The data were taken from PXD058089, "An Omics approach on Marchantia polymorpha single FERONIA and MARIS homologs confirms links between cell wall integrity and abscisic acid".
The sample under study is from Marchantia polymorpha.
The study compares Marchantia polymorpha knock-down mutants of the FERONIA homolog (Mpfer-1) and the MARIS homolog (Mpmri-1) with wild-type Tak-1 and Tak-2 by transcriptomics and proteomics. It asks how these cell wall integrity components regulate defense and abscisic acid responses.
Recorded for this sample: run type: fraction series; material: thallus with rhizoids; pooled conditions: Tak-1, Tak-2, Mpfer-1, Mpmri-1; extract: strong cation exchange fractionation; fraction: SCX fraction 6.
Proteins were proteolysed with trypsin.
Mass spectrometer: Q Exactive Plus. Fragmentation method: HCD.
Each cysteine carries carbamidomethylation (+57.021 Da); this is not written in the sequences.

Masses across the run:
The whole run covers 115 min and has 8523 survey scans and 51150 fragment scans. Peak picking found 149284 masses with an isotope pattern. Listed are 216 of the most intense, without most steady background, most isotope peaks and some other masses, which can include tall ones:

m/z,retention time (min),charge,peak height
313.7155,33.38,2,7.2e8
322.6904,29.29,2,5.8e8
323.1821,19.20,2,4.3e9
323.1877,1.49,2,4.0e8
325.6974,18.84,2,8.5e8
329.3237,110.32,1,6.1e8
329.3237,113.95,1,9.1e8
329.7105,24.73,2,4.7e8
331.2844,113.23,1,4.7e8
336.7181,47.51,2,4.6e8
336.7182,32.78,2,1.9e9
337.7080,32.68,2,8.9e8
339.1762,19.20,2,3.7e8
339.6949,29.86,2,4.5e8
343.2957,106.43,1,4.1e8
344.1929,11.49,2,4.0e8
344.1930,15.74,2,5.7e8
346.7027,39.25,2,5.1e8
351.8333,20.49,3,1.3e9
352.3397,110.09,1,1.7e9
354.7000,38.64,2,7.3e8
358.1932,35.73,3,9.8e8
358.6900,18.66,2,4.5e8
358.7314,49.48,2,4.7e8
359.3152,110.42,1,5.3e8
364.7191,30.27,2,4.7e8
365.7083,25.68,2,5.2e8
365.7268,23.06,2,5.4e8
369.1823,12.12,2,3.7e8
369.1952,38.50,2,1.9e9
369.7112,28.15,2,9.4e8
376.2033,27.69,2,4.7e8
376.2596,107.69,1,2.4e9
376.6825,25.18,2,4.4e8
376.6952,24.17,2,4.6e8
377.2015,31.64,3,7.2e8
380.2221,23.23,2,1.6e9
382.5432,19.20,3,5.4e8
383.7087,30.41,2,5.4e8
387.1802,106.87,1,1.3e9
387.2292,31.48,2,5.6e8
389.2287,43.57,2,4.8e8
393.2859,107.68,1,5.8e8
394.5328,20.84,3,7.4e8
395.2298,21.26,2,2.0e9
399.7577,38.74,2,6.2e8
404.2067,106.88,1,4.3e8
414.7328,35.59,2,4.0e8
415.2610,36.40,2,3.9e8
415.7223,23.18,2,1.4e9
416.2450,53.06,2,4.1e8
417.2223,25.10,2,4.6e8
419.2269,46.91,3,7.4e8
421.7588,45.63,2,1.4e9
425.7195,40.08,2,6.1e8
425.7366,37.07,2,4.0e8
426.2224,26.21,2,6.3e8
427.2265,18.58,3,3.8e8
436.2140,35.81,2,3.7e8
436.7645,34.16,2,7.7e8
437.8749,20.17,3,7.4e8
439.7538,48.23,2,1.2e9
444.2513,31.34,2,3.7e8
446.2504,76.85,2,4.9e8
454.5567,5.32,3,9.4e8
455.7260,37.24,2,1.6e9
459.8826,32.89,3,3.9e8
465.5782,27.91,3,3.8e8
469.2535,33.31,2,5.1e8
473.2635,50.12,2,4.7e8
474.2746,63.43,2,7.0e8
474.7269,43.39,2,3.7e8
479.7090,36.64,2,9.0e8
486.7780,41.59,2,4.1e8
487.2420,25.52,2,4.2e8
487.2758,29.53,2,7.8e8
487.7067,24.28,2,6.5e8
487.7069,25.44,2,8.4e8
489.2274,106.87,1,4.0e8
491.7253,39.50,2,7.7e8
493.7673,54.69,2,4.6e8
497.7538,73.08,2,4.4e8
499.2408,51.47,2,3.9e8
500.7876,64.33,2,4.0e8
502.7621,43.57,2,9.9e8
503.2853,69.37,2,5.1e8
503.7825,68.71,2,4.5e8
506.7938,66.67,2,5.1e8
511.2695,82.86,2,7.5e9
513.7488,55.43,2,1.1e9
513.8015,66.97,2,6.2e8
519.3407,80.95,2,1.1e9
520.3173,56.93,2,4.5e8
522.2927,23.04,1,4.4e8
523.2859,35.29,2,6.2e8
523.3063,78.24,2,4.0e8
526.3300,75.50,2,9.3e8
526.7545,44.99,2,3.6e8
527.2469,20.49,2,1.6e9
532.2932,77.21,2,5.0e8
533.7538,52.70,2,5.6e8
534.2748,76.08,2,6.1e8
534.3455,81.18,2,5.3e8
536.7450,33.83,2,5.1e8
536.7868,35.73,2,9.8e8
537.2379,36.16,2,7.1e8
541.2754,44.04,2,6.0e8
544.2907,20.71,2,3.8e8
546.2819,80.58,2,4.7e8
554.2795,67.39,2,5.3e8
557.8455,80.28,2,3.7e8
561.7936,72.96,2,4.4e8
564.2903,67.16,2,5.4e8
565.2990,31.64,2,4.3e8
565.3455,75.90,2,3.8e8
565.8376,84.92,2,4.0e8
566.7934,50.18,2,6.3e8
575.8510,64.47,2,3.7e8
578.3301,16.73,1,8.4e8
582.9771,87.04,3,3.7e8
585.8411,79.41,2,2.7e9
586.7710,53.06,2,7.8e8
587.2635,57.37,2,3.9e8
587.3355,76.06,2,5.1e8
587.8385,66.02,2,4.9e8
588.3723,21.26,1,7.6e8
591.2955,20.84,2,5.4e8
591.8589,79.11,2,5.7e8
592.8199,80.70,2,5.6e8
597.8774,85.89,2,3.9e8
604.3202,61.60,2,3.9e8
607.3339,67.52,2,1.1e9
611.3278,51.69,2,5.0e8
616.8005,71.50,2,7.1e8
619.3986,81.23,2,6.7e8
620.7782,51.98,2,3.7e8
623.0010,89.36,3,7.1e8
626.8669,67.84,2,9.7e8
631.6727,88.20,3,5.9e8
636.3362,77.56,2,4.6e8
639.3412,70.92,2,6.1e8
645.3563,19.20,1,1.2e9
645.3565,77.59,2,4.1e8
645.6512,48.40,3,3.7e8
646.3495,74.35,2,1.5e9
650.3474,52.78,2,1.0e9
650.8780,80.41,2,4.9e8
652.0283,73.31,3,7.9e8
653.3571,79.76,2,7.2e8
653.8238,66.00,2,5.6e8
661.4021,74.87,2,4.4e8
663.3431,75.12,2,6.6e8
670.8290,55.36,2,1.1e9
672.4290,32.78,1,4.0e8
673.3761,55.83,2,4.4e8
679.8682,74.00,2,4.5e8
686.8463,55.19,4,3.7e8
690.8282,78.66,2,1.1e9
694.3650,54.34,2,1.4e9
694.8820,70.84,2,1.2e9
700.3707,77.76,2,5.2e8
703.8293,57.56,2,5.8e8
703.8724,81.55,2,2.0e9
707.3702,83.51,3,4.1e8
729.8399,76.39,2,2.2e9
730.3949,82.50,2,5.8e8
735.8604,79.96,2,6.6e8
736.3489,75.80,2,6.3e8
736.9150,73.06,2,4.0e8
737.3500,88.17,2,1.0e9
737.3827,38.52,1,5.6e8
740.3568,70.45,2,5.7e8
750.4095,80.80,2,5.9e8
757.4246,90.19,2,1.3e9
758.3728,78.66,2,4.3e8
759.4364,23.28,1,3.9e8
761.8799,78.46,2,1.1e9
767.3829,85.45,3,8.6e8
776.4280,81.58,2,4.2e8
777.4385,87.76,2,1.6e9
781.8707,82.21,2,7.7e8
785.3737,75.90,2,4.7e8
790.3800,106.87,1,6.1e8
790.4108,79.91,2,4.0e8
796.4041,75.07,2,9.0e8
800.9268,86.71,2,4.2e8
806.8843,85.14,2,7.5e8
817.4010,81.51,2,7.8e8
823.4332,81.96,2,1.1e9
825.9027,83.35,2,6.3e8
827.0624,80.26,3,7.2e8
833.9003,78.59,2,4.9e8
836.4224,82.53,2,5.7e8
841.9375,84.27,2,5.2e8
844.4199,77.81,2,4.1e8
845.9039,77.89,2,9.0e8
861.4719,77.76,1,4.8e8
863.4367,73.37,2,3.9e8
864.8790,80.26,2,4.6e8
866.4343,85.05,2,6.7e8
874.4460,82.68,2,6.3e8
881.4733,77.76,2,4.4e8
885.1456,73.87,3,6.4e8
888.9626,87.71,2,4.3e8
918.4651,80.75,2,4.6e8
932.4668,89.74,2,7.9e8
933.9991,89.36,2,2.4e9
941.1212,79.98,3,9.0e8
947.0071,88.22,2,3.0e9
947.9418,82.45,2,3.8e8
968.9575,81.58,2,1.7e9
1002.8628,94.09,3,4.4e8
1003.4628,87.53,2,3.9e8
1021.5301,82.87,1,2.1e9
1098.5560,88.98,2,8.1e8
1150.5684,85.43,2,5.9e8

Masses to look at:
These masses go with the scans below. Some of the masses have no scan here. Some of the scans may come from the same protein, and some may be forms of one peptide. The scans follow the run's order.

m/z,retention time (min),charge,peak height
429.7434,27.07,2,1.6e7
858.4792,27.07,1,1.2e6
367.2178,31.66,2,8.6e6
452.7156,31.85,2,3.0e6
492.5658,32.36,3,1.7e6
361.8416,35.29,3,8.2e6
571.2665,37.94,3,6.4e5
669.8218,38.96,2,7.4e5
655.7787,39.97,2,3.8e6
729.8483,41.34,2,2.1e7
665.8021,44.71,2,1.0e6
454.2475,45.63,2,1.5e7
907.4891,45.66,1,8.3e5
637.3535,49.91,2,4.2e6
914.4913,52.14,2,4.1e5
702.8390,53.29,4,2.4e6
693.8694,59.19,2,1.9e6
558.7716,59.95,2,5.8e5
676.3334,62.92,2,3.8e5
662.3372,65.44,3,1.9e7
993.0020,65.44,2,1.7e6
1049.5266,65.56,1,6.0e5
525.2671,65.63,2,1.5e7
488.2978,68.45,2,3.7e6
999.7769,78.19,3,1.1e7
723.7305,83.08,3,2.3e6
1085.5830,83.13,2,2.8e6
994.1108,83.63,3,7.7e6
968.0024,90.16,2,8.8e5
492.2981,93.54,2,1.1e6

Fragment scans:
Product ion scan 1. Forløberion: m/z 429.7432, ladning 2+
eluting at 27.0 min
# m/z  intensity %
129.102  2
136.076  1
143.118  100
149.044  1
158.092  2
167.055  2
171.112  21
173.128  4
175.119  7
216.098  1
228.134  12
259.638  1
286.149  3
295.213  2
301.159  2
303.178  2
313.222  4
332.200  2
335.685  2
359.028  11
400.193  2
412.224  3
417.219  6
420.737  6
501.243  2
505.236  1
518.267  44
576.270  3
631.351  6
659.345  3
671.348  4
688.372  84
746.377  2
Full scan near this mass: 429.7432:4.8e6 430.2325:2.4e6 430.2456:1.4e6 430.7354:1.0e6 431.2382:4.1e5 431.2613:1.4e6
Top hit: GIGITNQR [99%]
Marked peaks:
143.12  a2
688.37  y6
518.27  y4
171.11  b2
228.13  b3
175.12  y1
631.35  y5
420.74  parent-18^2
417.22  y3
671.35  y6-17
286.15  y2-17
303.18  y2
335.69  y6-18^2
501.24  y4-17
158.09  y1-17
400.19  y3-17
259.64  y4^2
216.10  internal TN

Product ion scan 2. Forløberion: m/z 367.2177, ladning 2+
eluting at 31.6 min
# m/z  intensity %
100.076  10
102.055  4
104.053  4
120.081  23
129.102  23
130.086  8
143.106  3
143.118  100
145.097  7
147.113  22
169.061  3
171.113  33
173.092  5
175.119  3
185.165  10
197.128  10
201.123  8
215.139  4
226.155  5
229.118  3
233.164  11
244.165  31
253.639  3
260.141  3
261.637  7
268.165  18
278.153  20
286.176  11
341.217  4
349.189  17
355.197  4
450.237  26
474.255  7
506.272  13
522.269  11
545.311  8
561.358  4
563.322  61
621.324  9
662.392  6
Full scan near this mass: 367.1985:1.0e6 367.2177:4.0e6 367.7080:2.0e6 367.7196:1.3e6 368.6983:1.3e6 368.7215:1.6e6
Top hit: AVLTAMK [99%]
Marked peaks:
143.12  a2
563.32  y5
171.11  b2
450.24  y4
129.10  y1-18
147.11  y1
278.15  y2
268.17  internal LTA-18
349.19  y3
286.18  internal LTA
197.13  internal LT-18
130.09  y1-17
545.31  y5-18
145.10  internal TA-28
662.39  y6
173.09  internal TA
104.05  imm. M
215.14  internal LT
260.14  y2-18

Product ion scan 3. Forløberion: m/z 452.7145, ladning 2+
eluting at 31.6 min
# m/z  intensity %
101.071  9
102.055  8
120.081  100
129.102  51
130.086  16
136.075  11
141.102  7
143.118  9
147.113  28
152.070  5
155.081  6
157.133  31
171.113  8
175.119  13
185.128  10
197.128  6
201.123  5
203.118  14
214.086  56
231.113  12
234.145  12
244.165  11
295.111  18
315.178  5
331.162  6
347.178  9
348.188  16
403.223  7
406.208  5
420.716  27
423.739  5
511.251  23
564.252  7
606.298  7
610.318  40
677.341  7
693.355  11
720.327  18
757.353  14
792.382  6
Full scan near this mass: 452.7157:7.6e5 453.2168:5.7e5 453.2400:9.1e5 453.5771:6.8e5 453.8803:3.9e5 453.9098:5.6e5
Top hit: FM(+15.99)VYNSK [99%]
Marked peaks:
120.08  imm. F
129.10  y1-18
610.32  y5
147.11  y1
420.72  parent-64^2
511.25  y4
295.11  b2
130.09  y1-17
348.19  y3
757.35  y6
231.11  b2-64
234.15  y2
136.08  imm. Y
693.36  y6-64
331.16  y3-17

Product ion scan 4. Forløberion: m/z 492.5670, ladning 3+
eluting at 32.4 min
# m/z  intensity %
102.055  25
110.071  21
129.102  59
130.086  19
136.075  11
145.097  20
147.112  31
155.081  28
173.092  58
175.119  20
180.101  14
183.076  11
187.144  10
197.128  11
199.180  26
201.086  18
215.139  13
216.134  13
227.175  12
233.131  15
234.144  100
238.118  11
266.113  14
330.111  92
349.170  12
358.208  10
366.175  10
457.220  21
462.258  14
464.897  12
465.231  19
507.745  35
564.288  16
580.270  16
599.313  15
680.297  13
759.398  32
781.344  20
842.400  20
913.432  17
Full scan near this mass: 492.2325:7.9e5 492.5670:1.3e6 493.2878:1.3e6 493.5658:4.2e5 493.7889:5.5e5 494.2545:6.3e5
Top hit: EAM(+15.99)LTANEHLDSK with an M+1 precursor [99%]
Marked peaks:
234.14  y2
330.11  b3-18
129.10  y1-18
173.09  a2
507.75  y9^2
147.11  y1
102.06  a1
110.07  imm. H
457.22  y8^2
842.40  y7
130.09  y1-17
201.09  b2
913.43  y8
564.29  y10^2
599.31  y5
462.26  y4
216.13  y2-18
215.14  internal LT
349.17  y3
183.08  b2-18
197.13  internal LT-18
366.18  internal HLD
187.14  internal LT-28

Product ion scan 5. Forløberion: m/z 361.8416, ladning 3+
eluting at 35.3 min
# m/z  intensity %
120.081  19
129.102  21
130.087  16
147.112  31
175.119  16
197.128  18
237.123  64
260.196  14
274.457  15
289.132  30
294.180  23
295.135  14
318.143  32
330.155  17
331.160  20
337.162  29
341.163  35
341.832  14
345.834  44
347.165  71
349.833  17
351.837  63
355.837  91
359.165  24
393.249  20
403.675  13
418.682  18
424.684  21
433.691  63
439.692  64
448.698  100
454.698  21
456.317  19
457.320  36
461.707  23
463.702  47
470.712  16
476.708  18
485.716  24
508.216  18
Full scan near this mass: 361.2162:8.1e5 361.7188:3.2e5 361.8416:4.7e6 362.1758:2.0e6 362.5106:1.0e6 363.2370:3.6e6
Top hit: unidentified

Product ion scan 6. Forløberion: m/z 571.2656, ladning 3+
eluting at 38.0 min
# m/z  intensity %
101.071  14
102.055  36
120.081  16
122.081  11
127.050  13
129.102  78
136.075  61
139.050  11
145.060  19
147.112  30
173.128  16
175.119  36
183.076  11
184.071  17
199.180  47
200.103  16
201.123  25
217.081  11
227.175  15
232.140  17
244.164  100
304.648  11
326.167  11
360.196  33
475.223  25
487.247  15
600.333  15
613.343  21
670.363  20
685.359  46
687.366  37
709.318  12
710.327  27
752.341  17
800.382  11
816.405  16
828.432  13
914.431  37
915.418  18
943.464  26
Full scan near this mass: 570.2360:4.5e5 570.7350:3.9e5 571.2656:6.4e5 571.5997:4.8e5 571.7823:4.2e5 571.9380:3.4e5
Top hit: VKECYSEESLQDPK [90%]
Marked peaks:
244.16  y2
129.10  y1-18
136.08  imm. Y
687.37  y6
102.06  imm. E
147.11  y1
816.41  y7
487.25  y4
600.33  y5
101.07  imm. Q

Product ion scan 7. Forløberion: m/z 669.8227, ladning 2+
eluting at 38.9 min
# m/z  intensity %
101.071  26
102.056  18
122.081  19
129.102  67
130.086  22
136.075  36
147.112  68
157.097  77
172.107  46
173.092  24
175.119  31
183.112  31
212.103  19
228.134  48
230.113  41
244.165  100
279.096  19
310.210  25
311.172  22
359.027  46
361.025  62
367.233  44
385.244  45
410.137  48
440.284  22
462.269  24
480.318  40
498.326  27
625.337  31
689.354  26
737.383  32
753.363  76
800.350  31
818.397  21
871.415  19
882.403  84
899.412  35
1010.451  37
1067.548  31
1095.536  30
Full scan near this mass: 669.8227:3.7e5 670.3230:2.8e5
Top hit: VGATQEGM(+15.99)SPFAK [99%]
Marked peaks:
882.40  y8
157.10  b2
753.36  y7
147.11  y1
129.10  a2
228.13  b3
230.11  internal GAT
1010.45  y9
101.07  imm. Q
462.27  y4
130.09  y1-17
311.17  b4-18
818.40  y8-64
212.10  internal GAT-18
102.06  imm. E

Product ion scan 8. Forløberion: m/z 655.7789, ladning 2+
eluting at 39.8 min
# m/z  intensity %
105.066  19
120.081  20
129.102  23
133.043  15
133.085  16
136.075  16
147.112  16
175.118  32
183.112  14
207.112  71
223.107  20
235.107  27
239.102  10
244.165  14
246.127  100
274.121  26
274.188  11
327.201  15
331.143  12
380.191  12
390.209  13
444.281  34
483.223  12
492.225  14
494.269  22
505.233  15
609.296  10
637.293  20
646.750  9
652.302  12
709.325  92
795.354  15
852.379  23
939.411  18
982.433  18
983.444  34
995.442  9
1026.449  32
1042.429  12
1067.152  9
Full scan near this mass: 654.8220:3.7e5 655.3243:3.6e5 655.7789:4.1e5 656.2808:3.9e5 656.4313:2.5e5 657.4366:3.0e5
Top hit: no reliable match

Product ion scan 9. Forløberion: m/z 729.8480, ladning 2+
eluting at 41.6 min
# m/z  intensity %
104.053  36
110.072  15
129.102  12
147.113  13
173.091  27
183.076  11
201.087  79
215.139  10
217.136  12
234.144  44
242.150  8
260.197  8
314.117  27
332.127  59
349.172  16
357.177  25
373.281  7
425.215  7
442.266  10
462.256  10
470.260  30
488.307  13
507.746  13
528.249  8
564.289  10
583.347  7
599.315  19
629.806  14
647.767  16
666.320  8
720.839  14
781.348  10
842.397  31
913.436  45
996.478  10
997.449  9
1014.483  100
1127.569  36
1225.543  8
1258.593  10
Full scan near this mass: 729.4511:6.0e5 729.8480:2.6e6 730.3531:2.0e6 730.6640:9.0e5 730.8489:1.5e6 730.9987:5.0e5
Top hit: EAMLTANEHLDSK [99%]
Marked peaks:
1014.48  y9
201.09  b2
332.13  b3
913.44  y8
234.14  y2
104.05  imm. M
1127.57  y10
842.40  y7
314.12  b3-18
173.09  a2
599.32  y5
349.17  y3
110.07  imm. H
720.84  parent-18^2
629.81  y11^2
507.75  y9^2
147.11  y1
129.10  y1-18
183.08  b2-18
564.29  y10^2
215.14  internal LT
462.26  y4
996.48  y9-18
997.45  b9
528.25  b5-18
1225.54  b11

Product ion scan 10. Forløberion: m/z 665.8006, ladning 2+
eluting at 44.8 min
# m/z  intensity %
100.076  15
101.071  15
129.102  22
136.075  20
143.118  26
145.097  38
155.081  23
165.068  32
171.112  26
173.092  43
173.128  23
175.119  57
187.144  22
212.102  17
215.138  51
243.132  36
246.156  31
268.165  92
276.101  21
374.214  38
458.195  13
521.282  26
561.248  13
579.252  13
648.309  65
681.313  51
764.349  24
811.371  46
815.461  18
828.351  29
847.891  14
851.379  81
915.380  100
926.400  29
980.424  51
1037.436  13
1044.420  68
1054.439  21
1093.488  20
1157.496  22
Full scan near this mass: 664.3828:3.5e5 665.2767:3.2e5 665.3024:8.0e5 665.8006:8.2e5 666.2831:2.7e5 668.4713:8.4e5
Top hit: ATLESM(+15.99)CFQAR with an M+1 precursor [99%]
Marked peaks:
915.38  y7
268.17  b3-18
851.38  y7-64
1044.42  y8
175.12  y1
681.31  y5
980.42  y8-64
215.14  internal TL
173.09  b2
145.10  a2
374.21  y3
243.13  internal LE
246.16  y2
828.35  y6
521.28  y4
764.35  y6-64
155.08  b2-18
1157.50  y9
187.14  internal TL-28
101.07  imm. Q
458.20  y7^2
579.25  y9^2

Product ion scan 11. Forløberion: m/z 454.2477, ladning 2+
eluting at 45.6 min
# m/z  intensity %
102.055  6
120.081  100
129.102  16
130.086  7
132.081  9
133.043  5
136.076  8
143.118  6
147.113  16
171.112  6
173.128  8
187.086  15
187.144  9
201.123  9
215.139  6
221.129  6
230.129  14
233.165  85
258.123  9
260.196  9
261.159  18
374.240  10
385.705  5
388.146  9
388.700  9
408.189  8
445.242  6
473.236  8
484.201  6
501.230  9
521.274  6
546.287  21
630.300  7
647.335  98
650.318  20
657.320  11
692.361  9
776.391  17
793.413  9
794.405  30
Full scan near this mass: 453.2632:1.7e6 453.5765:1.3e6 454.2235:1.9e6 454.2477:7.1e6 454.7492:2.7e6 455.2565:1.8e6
Top hit: LFTGDNLK [99%]
Marked peaks:
120.08  imm. F
647.34  y6
233.17  a2
794.41  y7
546.29  y5
261.16  b2
776.39  y7-18
129.10  y1-18
147.11  y1
374.24  y3
388.70  y7-18^2
388.15  internal TGDN
260.20  y2
130.09  y1-17
445.24  parent-18^2

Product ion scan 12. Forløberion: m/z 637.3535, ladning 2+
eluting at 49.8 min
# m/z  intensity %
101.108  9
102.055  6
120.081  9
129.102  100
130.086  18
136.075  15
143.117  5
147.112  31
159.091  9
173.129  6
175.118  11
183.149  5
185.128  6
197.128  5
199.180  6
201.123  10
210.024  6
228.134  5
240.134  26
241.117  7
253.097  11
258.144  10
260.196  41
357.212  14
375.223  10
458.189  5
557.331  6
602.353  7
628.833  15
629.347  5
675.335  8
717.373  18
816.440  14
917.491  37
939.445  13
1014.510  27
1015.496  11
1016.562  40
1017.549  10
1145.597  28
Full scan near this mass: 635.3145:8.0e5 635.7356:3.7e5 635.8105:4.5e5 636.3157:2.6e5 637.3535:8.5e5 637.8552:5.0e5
Top hit: KEVTVDNLDLK [99%]
Marked peaks:
129.10  y1-18
260.20  y2
1016.56  y9
917.49  y8
147.11  y1
1145.60  y10
1014.51  b9
240.13  b2-18
130.09  y1-17
717.37  y6
628.83  parent-17^2
816.44  y7
357.21  b3
201.12  internal VT
375.22  y3
258.14  b2
101.11  a1
602.35  y5
241.12  b2-17
557.33  b5
102.06  imm. E
173.13  internal VT-28
228.13  internal NL
458.19  internal DNLD

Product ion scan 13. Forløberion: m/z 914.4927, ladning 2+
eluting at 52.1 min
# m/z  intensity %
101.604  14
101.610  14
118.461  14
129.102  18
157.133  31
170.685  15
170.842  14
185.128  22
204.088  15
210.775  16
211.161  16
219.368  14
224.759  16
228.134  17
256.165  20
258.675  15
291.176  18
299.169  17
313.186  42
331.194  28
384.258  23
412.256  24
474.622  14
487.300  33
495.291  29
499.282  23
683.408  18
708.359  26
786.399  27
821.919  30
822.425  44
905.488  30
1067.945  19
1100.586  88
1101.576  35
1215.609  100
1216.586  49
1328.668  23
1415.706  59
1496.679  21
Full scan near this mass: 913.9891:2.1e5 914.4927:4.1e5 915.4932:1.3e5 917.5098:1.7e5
Top hit: AIAGVSLN(+0.98)GTNNQVRPSK with an M+1 precursor [80%]
Marked peaks:
1215.61  y11
1100.59  y10
1415.71  y13
822.43  y16^2 isotope
313.19  b4
487.30  y4
157.13  a2
905.49  parent-17^2
821.92  y16^2
331.19  y3
786.40  y15^2
708.36  y13^2
412.26  b5
384.26  a5
1328.67  y12
499.28  b6
185.13  b2
256.17  b3
129.10  y1-18
228.13  internal QV

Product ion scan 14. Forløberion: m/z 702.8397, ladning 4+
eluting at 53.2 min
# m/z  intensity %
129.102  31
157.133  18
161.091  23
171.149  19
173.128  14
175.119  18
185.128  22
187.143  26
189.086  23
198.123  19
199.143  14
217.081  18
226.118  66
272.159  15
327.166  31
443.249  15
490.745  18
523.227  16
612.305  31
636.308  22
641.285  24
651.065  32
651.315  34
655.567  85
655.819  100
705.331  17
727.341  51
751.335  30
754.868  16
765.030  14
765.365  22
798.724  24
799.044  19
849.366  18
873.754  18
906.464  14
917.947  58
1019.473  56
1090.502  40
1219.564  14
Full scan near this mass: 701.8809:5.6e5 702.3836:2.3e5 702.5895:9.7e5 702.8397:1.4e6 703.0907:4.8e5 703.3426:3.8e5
Top hit: TSPQTISEEPTQVKGDETKDLTSCR with an M+1 precursor [98%]
Marked peaks:
655.82  y23^4 isotope
655.57  y23^4
917.95  y16^2
727.34  y19^3
1090.50  y19^2
612.31  y16^3
327.17  internal PQT
751.34  y6
798.72  y21^3
641.29  y11^2
189.09  b2
161.09  a2
636.31  y5
765.37  y20^3 isotope
490.75  y8^2
175.12  y1
873.75  y23^3
705.33  y12^2
523.23  y4
754.87  y13^2
765.03  y20^3

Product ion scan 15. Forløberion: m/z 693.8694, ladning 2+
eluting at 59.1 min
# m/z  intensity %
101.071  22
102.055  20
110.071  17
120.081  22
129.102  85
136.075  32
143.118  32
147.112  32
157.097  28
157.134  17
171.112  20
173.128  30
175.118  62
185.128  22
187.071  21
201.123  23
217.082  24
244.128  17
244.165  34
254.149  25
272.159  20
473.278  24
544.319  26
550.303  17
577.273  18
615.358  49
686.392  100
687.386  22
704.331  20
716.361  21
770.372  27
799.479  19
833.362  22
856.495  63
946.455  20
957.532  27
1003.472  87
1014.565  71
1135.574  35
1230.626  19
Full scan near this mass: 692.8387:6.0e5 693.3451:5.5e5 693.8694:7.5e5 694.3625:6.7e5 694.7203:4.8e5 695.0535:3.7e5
Top hit: GVSEGTGLAAANLAR [99%]
Marked peaks:
686.39  y7
129.10  a2
1014.57  y11
856.50  y9
175.12  y1
615.36  y6
143.12  internal GL-28
157.10  b2
957.53  y10
544.32  y5
254.15  internal TGL-18
217.08  internal SE
473.28  y4
185.13  internal LA
187.07  internal EG
102.06  imm. E
272.16  internal TGL
171.11  internal GL
1230.63  y13
799.48  y8
244.13  b3
157.13  internal LA-28

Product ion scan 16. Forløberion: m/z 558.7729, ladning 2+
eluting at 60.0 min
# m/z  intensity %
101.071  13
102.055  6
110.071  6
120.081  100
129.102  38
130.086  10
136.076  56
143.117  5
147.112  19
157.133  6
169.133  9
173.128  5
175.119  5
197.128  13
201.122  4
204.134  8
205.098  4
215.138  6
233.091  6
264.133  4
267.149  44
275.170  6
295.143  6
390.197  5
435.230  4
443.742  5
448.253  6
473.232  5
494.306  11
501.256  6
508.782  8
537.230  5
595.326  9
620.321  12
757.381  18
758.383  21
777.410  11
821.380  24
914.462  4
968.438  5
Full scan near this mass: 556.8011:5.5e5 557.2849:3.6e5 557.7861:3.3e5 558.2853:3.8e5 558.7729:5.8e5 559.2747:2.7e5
Top hit: DDKYFGPFK [99%]
Marked peaks:
120.08  imm. F
136.08  imm. Y
129.10  y1-18
758.38  y6
147.11  y1
130.09  y1-17
595.33  y5
448.25  y4
501.26  y8^2
443.74  y7^2
205.10  internal FG
435.23  y7-17^2

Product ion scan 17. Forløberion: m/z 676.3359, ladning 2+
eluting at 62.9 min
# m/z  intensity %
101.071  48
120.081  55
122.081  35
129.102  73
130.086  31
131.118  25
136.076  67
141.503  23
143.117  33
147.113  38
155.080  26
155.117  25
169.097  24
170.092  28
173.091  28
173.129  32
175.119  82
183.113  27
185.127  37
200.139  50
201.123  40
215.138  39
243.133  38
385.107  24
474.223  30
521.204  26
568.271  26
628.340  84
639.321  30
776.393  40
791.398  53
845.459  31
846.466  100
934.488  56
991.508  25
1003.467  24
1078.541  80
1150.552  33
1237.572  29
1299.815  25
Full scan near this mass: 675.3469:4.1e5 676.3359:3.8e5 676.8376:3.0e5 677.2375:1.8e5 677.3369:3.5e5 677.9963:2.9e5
Top hit: LCSSLYPINER [85%]
Marked peaks:
628.34  y5
175.12  y1
1078.54  y9
136.08  imm. Y
934.49  b8
791.40  y6
991.51  y8

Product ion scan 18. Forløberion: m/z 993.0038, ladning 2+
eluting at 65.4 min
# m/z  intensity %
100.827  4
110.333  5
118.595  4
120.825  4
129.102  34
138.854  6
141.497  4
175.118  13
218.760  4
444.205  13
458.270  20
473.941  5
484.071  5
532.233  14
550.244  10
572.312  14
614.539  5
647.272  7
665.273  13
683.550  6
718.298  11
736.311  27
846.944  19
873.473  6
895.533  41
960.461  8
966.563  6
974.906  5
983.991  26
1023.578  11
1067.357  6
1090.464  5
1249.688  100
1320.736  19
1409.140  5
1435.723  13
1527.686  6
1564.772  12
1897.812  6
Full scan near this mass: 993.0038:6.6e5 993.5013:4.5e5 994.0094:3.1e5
Top hit: EYKEDAPEGAPLLNPSVR [99%]
Marked peaks:
1249.69  y12
895.53  y8
736.31  b6
983.99  parent-18^2
458.27  y4
846.94  y16^2
1320.74  y13
572.31  y5
532.23  b4-18
444.21  internal KEDA
175.12  y1
665.27  b5
1564.77  y15
1023.58  y10
718.30  b6-18
550.24  b4
647.27  b5-18
966.56  y9
1090.46  b10

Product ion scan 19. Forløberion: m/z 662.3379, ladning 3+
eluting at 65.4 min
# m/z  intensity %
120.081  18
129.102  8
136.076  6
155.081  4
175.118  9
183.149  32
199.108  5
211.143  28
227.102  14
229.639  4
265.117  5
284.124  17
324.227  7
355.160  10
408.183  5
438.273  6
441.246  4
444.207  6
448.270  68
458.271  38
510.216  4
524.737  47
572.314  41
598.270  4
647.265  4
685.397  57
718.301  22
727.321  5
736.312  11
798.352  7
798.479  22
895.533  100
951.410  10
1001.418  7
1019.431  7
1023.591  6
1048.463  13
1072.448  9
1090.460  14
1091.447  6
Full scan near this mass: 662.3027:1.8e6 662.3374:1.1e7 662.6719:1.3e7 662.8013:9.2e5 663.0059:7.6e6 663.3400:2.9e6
The same neutral mass as scan 18, in a different charge state and at about the same time. Recurring here: that scan's b6, b10, y1, y4, y5, y8 and y10.
Top hit: EYKEDAPEGAPLLNPSVR [99%]
Marked peaks:
895.53  y8
448.27  y8^2
685.40  y6
572.31  y5
458.27  y4
183.15  internal PL-28
211.14  internal PL
718.30  b6-18
798.48  y7
284.12  internal DAP
227.10  internal PE
1090.46  b10
736.31  b6
355.16  internal APEG
1072.45  b10-18
175.12  y1
1001.42  b9-18
324.23  internal PLL
1019.43  b9
136.08  imm. Y
1023.59  y10
444.21  internal KEDA
265.12  a2
408.18  b7-18^2
199.11  internal PE-28
441.25  y4-17
647.27  b5-18
510.22  b9^2
229.64  y4^2

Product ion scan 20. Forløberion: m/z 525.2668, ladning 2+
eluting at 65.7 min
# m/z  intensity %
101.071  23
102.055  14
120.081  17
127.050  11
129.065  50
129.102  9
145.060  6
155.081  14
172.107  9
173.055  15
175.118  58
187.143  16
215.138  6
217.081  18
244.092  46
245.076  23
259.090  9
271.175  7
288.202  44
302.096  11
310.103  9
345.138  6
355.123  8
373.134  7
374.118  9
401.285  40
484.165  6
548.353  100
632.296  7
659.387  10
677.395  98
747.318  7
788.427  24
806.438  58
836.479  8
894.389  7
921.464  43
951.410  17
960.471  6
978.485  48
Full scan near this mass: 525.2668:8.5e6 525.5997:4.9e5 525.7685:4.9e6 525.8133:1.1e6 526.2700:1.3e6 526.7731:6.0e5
Top hit: AGDEEFLLR [99%]
Marked peaks:
548.35  y4
677.40  y5
175.12  y1
806.44  y6
129.07  b2
978.49  y8
244.09  b3
288.20  y2
921.46  y7
401.29  y3
788.43  y6-18
245.08  internal DE
101.07  a2
217.08  internal DE-28
120.08  imm. F
173.06  internal GD
102.06  imm. E
302.10  internal GDE
659.39  y5-18
259.09  internal EE
374.12  internal DEE
355.12  b4-18
271.18  y2-17
373.13  b4
345.14  a4
484.17  b5-18
960.47  y8-18
145.06  internal GD-28

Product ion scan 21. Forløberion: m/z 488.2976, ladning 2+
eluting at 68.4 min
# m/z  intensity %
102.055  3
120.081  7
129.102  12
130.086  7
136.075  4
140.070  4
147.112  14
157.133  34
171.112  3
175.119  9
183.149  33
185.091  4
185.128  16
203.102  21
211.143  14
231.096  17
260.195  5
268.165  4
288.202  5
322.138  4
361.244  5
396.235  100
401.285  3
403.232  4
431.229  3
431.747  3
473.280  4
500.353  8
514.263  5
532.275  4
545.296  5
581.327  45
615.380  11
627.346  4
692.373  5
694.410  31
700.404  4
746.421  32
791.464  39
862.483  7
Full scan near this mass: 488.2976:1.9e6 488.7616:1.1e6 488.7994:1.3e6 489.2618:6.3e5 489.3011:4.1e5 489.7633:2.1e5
Top hit: LAPLGYTLK [99%]
Marked peaks:
396.24  y7^2
581.33  y5
791.46  y7
157.13  a2
183.15  internal PL-28
694.41  y6
185.13  b2
147.11  y1
211.14  internal PL
129.10  y1-18
130.09  y1-17
361.24  y3
260.20  y2
322.14  internal GYT
136.08  imm. Y
268.17  internal PLG
532.28  internal PLGYT
171.11  internal LG
431.23  internal PLGY

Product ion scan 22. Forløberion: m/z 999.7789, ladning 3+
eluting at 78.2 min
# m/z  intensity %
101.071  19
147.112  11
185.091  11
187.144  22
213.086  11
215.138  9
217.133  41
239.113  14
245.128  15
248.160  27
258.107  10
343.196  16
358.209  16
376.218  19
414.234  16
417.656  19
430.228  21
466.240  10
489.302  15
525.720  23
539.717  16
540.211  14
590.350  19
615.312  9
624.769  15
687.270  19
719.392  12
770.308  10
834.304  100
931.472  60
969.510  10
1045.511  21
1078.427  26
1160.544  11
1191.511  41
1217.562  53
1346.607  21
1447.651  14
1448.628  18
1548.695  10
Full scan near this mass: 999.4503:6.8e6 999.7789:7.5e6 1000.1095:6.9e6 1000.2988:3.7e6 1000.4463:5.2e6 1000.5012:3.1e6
Top hit: THADDFM(+15.99)PFIGAETTEGDNPDETLQTK with an M+1 precursor [99%]
Marked peaks:
834.30  b7
931.47  y8
1217.56  y11
1191.51  b10
217.13  internal PF-28
248.16  y2
1078.43  b9
187.14  internal TL-28
1045.51  y9
1346.61  y12
590.35  y5
417.66  b7^2
101.07  imm. Q
687.27  b6
376.22  y3
358.21  y3-18
539.72  b9^2
343.20  internal TLQ
245.13  internal PF
489.30  y4
624.77  b11^2
239.11  b2
1447.65  y13
719.39  y6
185.09  internal PD-28
1160.54  y10
147.11  y1
213.09  internal PD
1548.70  y14
466.24  y8^2
770.31  b7-64
258.11  internal GAE
615.31  internal PFIGAE
215.14  internal TL

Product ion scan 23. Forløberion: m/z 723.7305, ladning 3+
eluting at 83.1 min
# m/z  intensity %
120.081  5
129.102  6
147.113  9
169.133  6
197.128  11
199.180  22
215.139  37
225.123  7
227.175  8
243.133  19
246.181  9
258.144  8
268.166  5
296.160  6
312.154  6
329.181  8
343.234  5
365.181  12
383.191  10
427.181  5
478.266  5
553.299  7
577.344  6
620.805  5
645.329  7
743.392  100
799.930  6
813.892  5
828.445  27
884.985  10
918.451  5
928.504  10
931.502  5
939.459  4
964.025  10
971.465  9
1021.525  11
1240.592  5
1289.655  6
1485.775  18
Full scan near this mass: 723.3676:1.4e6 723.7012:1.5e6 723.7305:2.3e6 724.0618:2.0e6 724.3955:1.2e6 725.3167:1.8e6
Top hit: ELASLGIPVDDKEINSIEVK [90%]
Marked peaks:
743.39  y13^2
215.14  a2
828.45  y15^2
243.13  b2
1485.78  y13
197.13  internal PV
964.03  y18^2
383.19  b4-18
928.50  y17^2
884.99  y16^2
246.18  y2
147.11  y1
258.14  internal KE
329.18  internal ASLG
553.30  b6-18
225.12  b2-18
645.33  y11^2
169.13  internal PV-28
799.93  y14^2
312.15  internal PVD
129.10  y1-18
1289.66  y11
296.16  b3-18
427.18  internal PVDD
268.17  internal GIP
931.50  y8

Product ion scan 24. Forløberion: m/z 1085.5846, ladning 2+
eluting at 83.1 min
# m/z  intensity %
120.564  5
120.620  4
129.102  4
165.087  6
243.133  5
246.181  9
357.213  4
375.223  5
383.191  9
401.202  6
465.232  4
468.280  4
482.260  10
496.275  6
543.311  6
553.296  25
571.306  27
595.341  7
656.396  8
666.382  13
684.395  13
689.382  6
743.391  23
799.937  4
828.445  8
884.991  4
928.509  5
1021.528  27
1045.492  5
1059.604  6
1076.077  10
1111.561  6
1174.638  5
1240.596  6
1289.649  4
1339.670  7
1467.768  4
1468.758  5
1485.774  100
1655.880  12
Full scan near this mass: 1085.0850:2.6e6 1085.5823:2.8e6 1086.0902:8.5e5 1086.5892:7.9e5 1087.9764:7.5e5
Top hit: ELASLGIPVDDKEINSIEVK with an M+1 precursor [99%]
Marked peaks:
1485.77  y13
571.31  b6
553.30  b6-18
743.39  y13^2
684.40  b7
666.38  b7-18
1655.88  y15
1076.08  parent-18^2
246.18  y2
383.19  b4-18
828.45  y15^2
656.40  a7
496.28  b5-18
689.38  y6
401.20  b4
1059.60  y9
543.31  a6
243.13  b2
1174.64  y10
928.51  y17^2
375.22  y3
1468.76  y13-17
884.99  y16^2
1467.77  y13-18
799.94  y14^2
129.10  y1-18
1289.65  y11
357.21  y3-18

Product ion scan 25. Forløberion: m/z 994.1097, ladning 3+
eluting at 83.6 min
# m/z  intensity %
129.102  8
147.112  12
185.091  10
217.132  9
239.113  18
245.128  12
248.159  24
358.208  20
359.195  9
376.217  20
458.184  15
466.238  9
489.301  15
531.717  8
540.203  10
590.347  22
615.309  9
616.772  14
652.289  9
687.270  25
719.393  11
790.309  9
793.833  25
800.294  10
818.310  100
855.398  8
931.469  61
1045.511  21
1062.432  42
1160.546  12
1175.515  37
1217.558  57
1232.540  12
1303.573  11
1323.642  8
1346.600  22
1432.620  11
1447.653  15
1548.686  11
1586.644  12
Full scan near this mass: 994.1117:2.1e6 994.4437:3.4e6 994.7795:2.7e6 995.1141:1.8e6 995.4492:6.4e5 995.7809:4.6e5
Top hit: THADDFMPFIGAETTEGDNPDETLQTK [99%]
Marked peaks:
818.31  b7
931.47  y8
1217.56  y11
1062.43  b9
1175.52  b10
687.27  b6
248.16  y2
590.35  y5
1346.60  y12
1045.51  y9
376.22  y3
358.21  y3-18
239.11  b2
489.30  y4
1447.65  y13
458.18  b8^2
616.77  b11^2
1232.54  b11
147.11  y1
1160.55  y10
245.13  internal PF
1548.69  y14
1432.62  b13
1303.57  b12
719.39  y6
800.29  b7-18
540.20  b5
359.20  y3-17
652.29  b12^2
466.24  y8^2
217.13  internal PF-28
615.31  internal PFIGAE
129.10  y1-18
531.72  b9^2

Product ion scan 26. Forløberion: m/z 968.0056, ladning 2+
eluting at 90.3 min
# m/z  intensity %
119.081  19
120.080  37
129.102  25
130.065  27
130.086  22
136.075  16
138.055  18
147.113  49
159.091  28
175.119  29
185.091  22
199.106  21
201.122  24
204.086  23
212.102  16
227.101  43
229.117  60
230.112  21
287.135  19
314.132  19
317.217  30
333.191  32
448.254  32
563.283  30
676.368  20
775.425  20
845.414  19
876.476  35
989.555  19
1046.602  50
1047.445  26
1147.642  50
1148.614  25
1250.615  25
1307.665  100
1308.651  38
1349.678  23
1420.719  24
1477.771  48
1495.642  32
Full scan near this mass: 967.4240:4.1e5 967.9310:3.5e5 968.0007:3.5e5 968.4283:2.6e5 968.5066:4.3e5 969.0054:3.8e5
Top hit: VETQGLCTGLTVLDMGLK [90%]
Marked peaks:
1307.67  y12
229.12  b2
1147.64  y11
1046.60  y10
147.11  y1
1477.77  y14
876.48  y8
448.25  y4
317.22  y3
563.28  y5
129.10  y1-18
201.12  a2
130.09  y1-17
230.11  internal TQ
676.37  y6
775.43  y7
989.56  y9
287.14  internal TQG
212.10  internal TQ-18

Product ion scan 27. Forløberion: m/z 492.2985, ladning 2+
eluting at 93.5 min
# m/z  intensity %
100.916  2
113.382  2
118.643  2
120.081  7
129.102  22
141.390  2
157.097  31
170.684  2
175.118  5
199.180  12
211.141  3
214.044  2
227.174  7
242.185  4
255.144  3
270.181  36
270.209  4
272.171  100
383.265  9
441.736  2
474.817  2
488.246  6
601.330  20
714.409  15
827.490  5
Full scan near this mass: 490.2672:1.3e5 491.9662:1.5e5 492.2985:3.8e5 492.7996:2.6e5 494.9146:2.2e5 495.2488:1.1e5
Top hit: GIVLELSPR [40%]; or GVILELSPR [25%]
Two adjacent residues could be the other way round.
Marked peaks (top candidate):
272.17  y2
270.18  b3
601.33  y5
714.41  y6
383.27  b4
175.12  y1
242.19  a3
255.14  y2-17

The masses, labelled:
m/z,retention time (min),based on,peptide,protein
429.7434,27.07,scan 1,GIGITNQR,glycerol kinase (A0A176VPF7)
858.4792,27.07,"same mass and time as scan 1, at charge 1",GIGITNQR,glycerol kinase (A0A176VPF7)
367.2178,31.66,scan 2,AVLTAMK,glycerol kinase (A0A176VPF7)
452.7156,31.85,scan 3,FM(+15.99)VYNSK,glycerol kinase (A0A176VPF7)
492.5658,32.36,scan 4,EAM(+15.99)LTANEHLDSK with an M+1 precursor,Protein phosphatase (A0A176WRR0)
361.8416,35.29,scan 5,unknown,-
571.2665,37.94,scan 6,VKECYSEESLQDPK,C2 DOCK-type domain-containing protein (A0A176W0N7)
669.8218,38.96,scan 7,VGATQEGM(+15.99)SPFAK,Protein phosphatase (A0A176WRR0)
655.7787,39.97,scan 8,unknown,-
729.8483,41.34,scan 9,EAMLTANEHLDSK,Protein phosphatase (A0A176WRR0)
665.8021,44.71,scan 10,ATLESM(+15.99)CFQAR with an M+1 precursor,glycerol kinase (A0A176VPF7)
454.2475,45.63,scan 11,LFTGDNLK,Uncharacterized protein (A0A176VTT0)
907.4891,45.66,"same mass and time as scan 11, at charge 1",LFTGDNLK,Uncharacterized protein (A0A176VTT0)
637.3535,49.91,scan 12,KEVTVDNLDLK,Protein phosphatase (A0A176WRR0)
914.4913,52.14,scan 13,AIAGVSLN(+0.98)GTNNQVRPSK with an M+1 precursor (uncertain),"OTU domain-containing protein (A0A176VN84), if the peptide is right"
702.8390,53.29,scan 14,TSPQTISEEPTQVKGDETKDLTSCR with an M+1 precursor,Protein phosphatase (A0A176WRR0)
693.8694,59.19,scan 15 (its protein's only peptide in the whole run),GVSEGTGLAAANLAR,Uncharacterized protein (A0A176VYL5) (rests on one peptide)
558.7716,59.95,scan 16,DDKYFGPFK,Uncharacterized protein (A0A176VTT0)
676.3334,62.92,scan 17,LCSSLYPINER,C2 DOCK-type domain-containing protein (A0A176W0N7)
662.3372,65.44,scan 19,EYKEDAPEGAPLLNPSVR,OTU domain-containing protein (A0A176VN84)
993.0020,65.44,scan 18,EYKEDAPEGAPLLNPSVR,OTU domain-containing protein (A0A176VN84)
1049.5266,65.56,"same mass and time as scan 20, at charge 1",AGDEEFLLR,glycerol kinase (A0A176VPF7)
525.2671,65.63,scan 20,AGDEEFLLR,glycerol kinase (A0A176VPF7)
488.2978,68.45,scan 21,LAPLGYTLK,OTU domain-containing protein (A0A176VN84)
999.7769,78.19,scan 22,THADDFM(+15.99)PFIGAETTEGDNPDETLQTK with an M+1 precursor,OTU domain-containing protein (A0A176VN84)
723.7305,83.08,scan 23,ELASLGIPVDDKEINSIEVK,OTU domain-containing protein (A0A176VN84)
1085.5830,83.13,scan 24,ELASLGIPVDDKEINSIEVK with an M+1 precursor,OTU domain-containing protein (A0A176VN84)
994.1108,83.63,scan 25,THADDFMPFIGAETTEGDNPDETLQTK,OTU domain-containing protein (A0A176VN84)
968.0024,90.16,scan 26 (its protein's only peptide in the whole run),VETQGLCTGLTVLDMGLK,Inosine/uridine-preferring nucleoside hydrolase domain-containing protein (A0A176WJZ9) (rests on one peptide)
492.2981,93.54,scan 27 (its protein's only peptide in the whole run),GIVLELSPR (only a guess),"Dynein heavy chain linker domain-containing protein (A0AAF6B9X5), if the peptide is right (rests on one peptide)"

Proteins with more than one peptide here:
- Scans 1, 2, 3, 10 and 20: 5 peptides of glycerol kinase (AXG93_3271s1040, A0A176VPF7). These scans cover residues 19-25, 78-85, 386-403 and 412-420 of its 573 residues.
- Scans 4, 7, 9, 12 and 14: 4 peptides of Protein phosphatase (AXG93_4225s1020, A0A176WRR0). These scans cover residues 105-117, 204-239 and 440-452 of its 477 residues.
- Scans 6 and 17: 2 peptides of C2 DOCK-type domain-containing protein (AXG93_4542s1580, A0A176W0N7). These scans cover residues 562-575 and 863-873 of its 2079 residues.
- Scans 11 and 16: 2 peptides of Uncharacterized protein (AXG93_3340s1180, A0A176VTT0). These scans cover residues 289-296 and 313-321 of its 346 residues.
- Scans 18, 19, 21, 22, 23, 24 and 25: 4 peptides of OTU domain-containing protein (AXG93_2318s1250, A0A176VN84). These scans cover residues 90-109, 170-178, 219-245 and 291-308 of its 337 residues. Scan 13 may belong here too.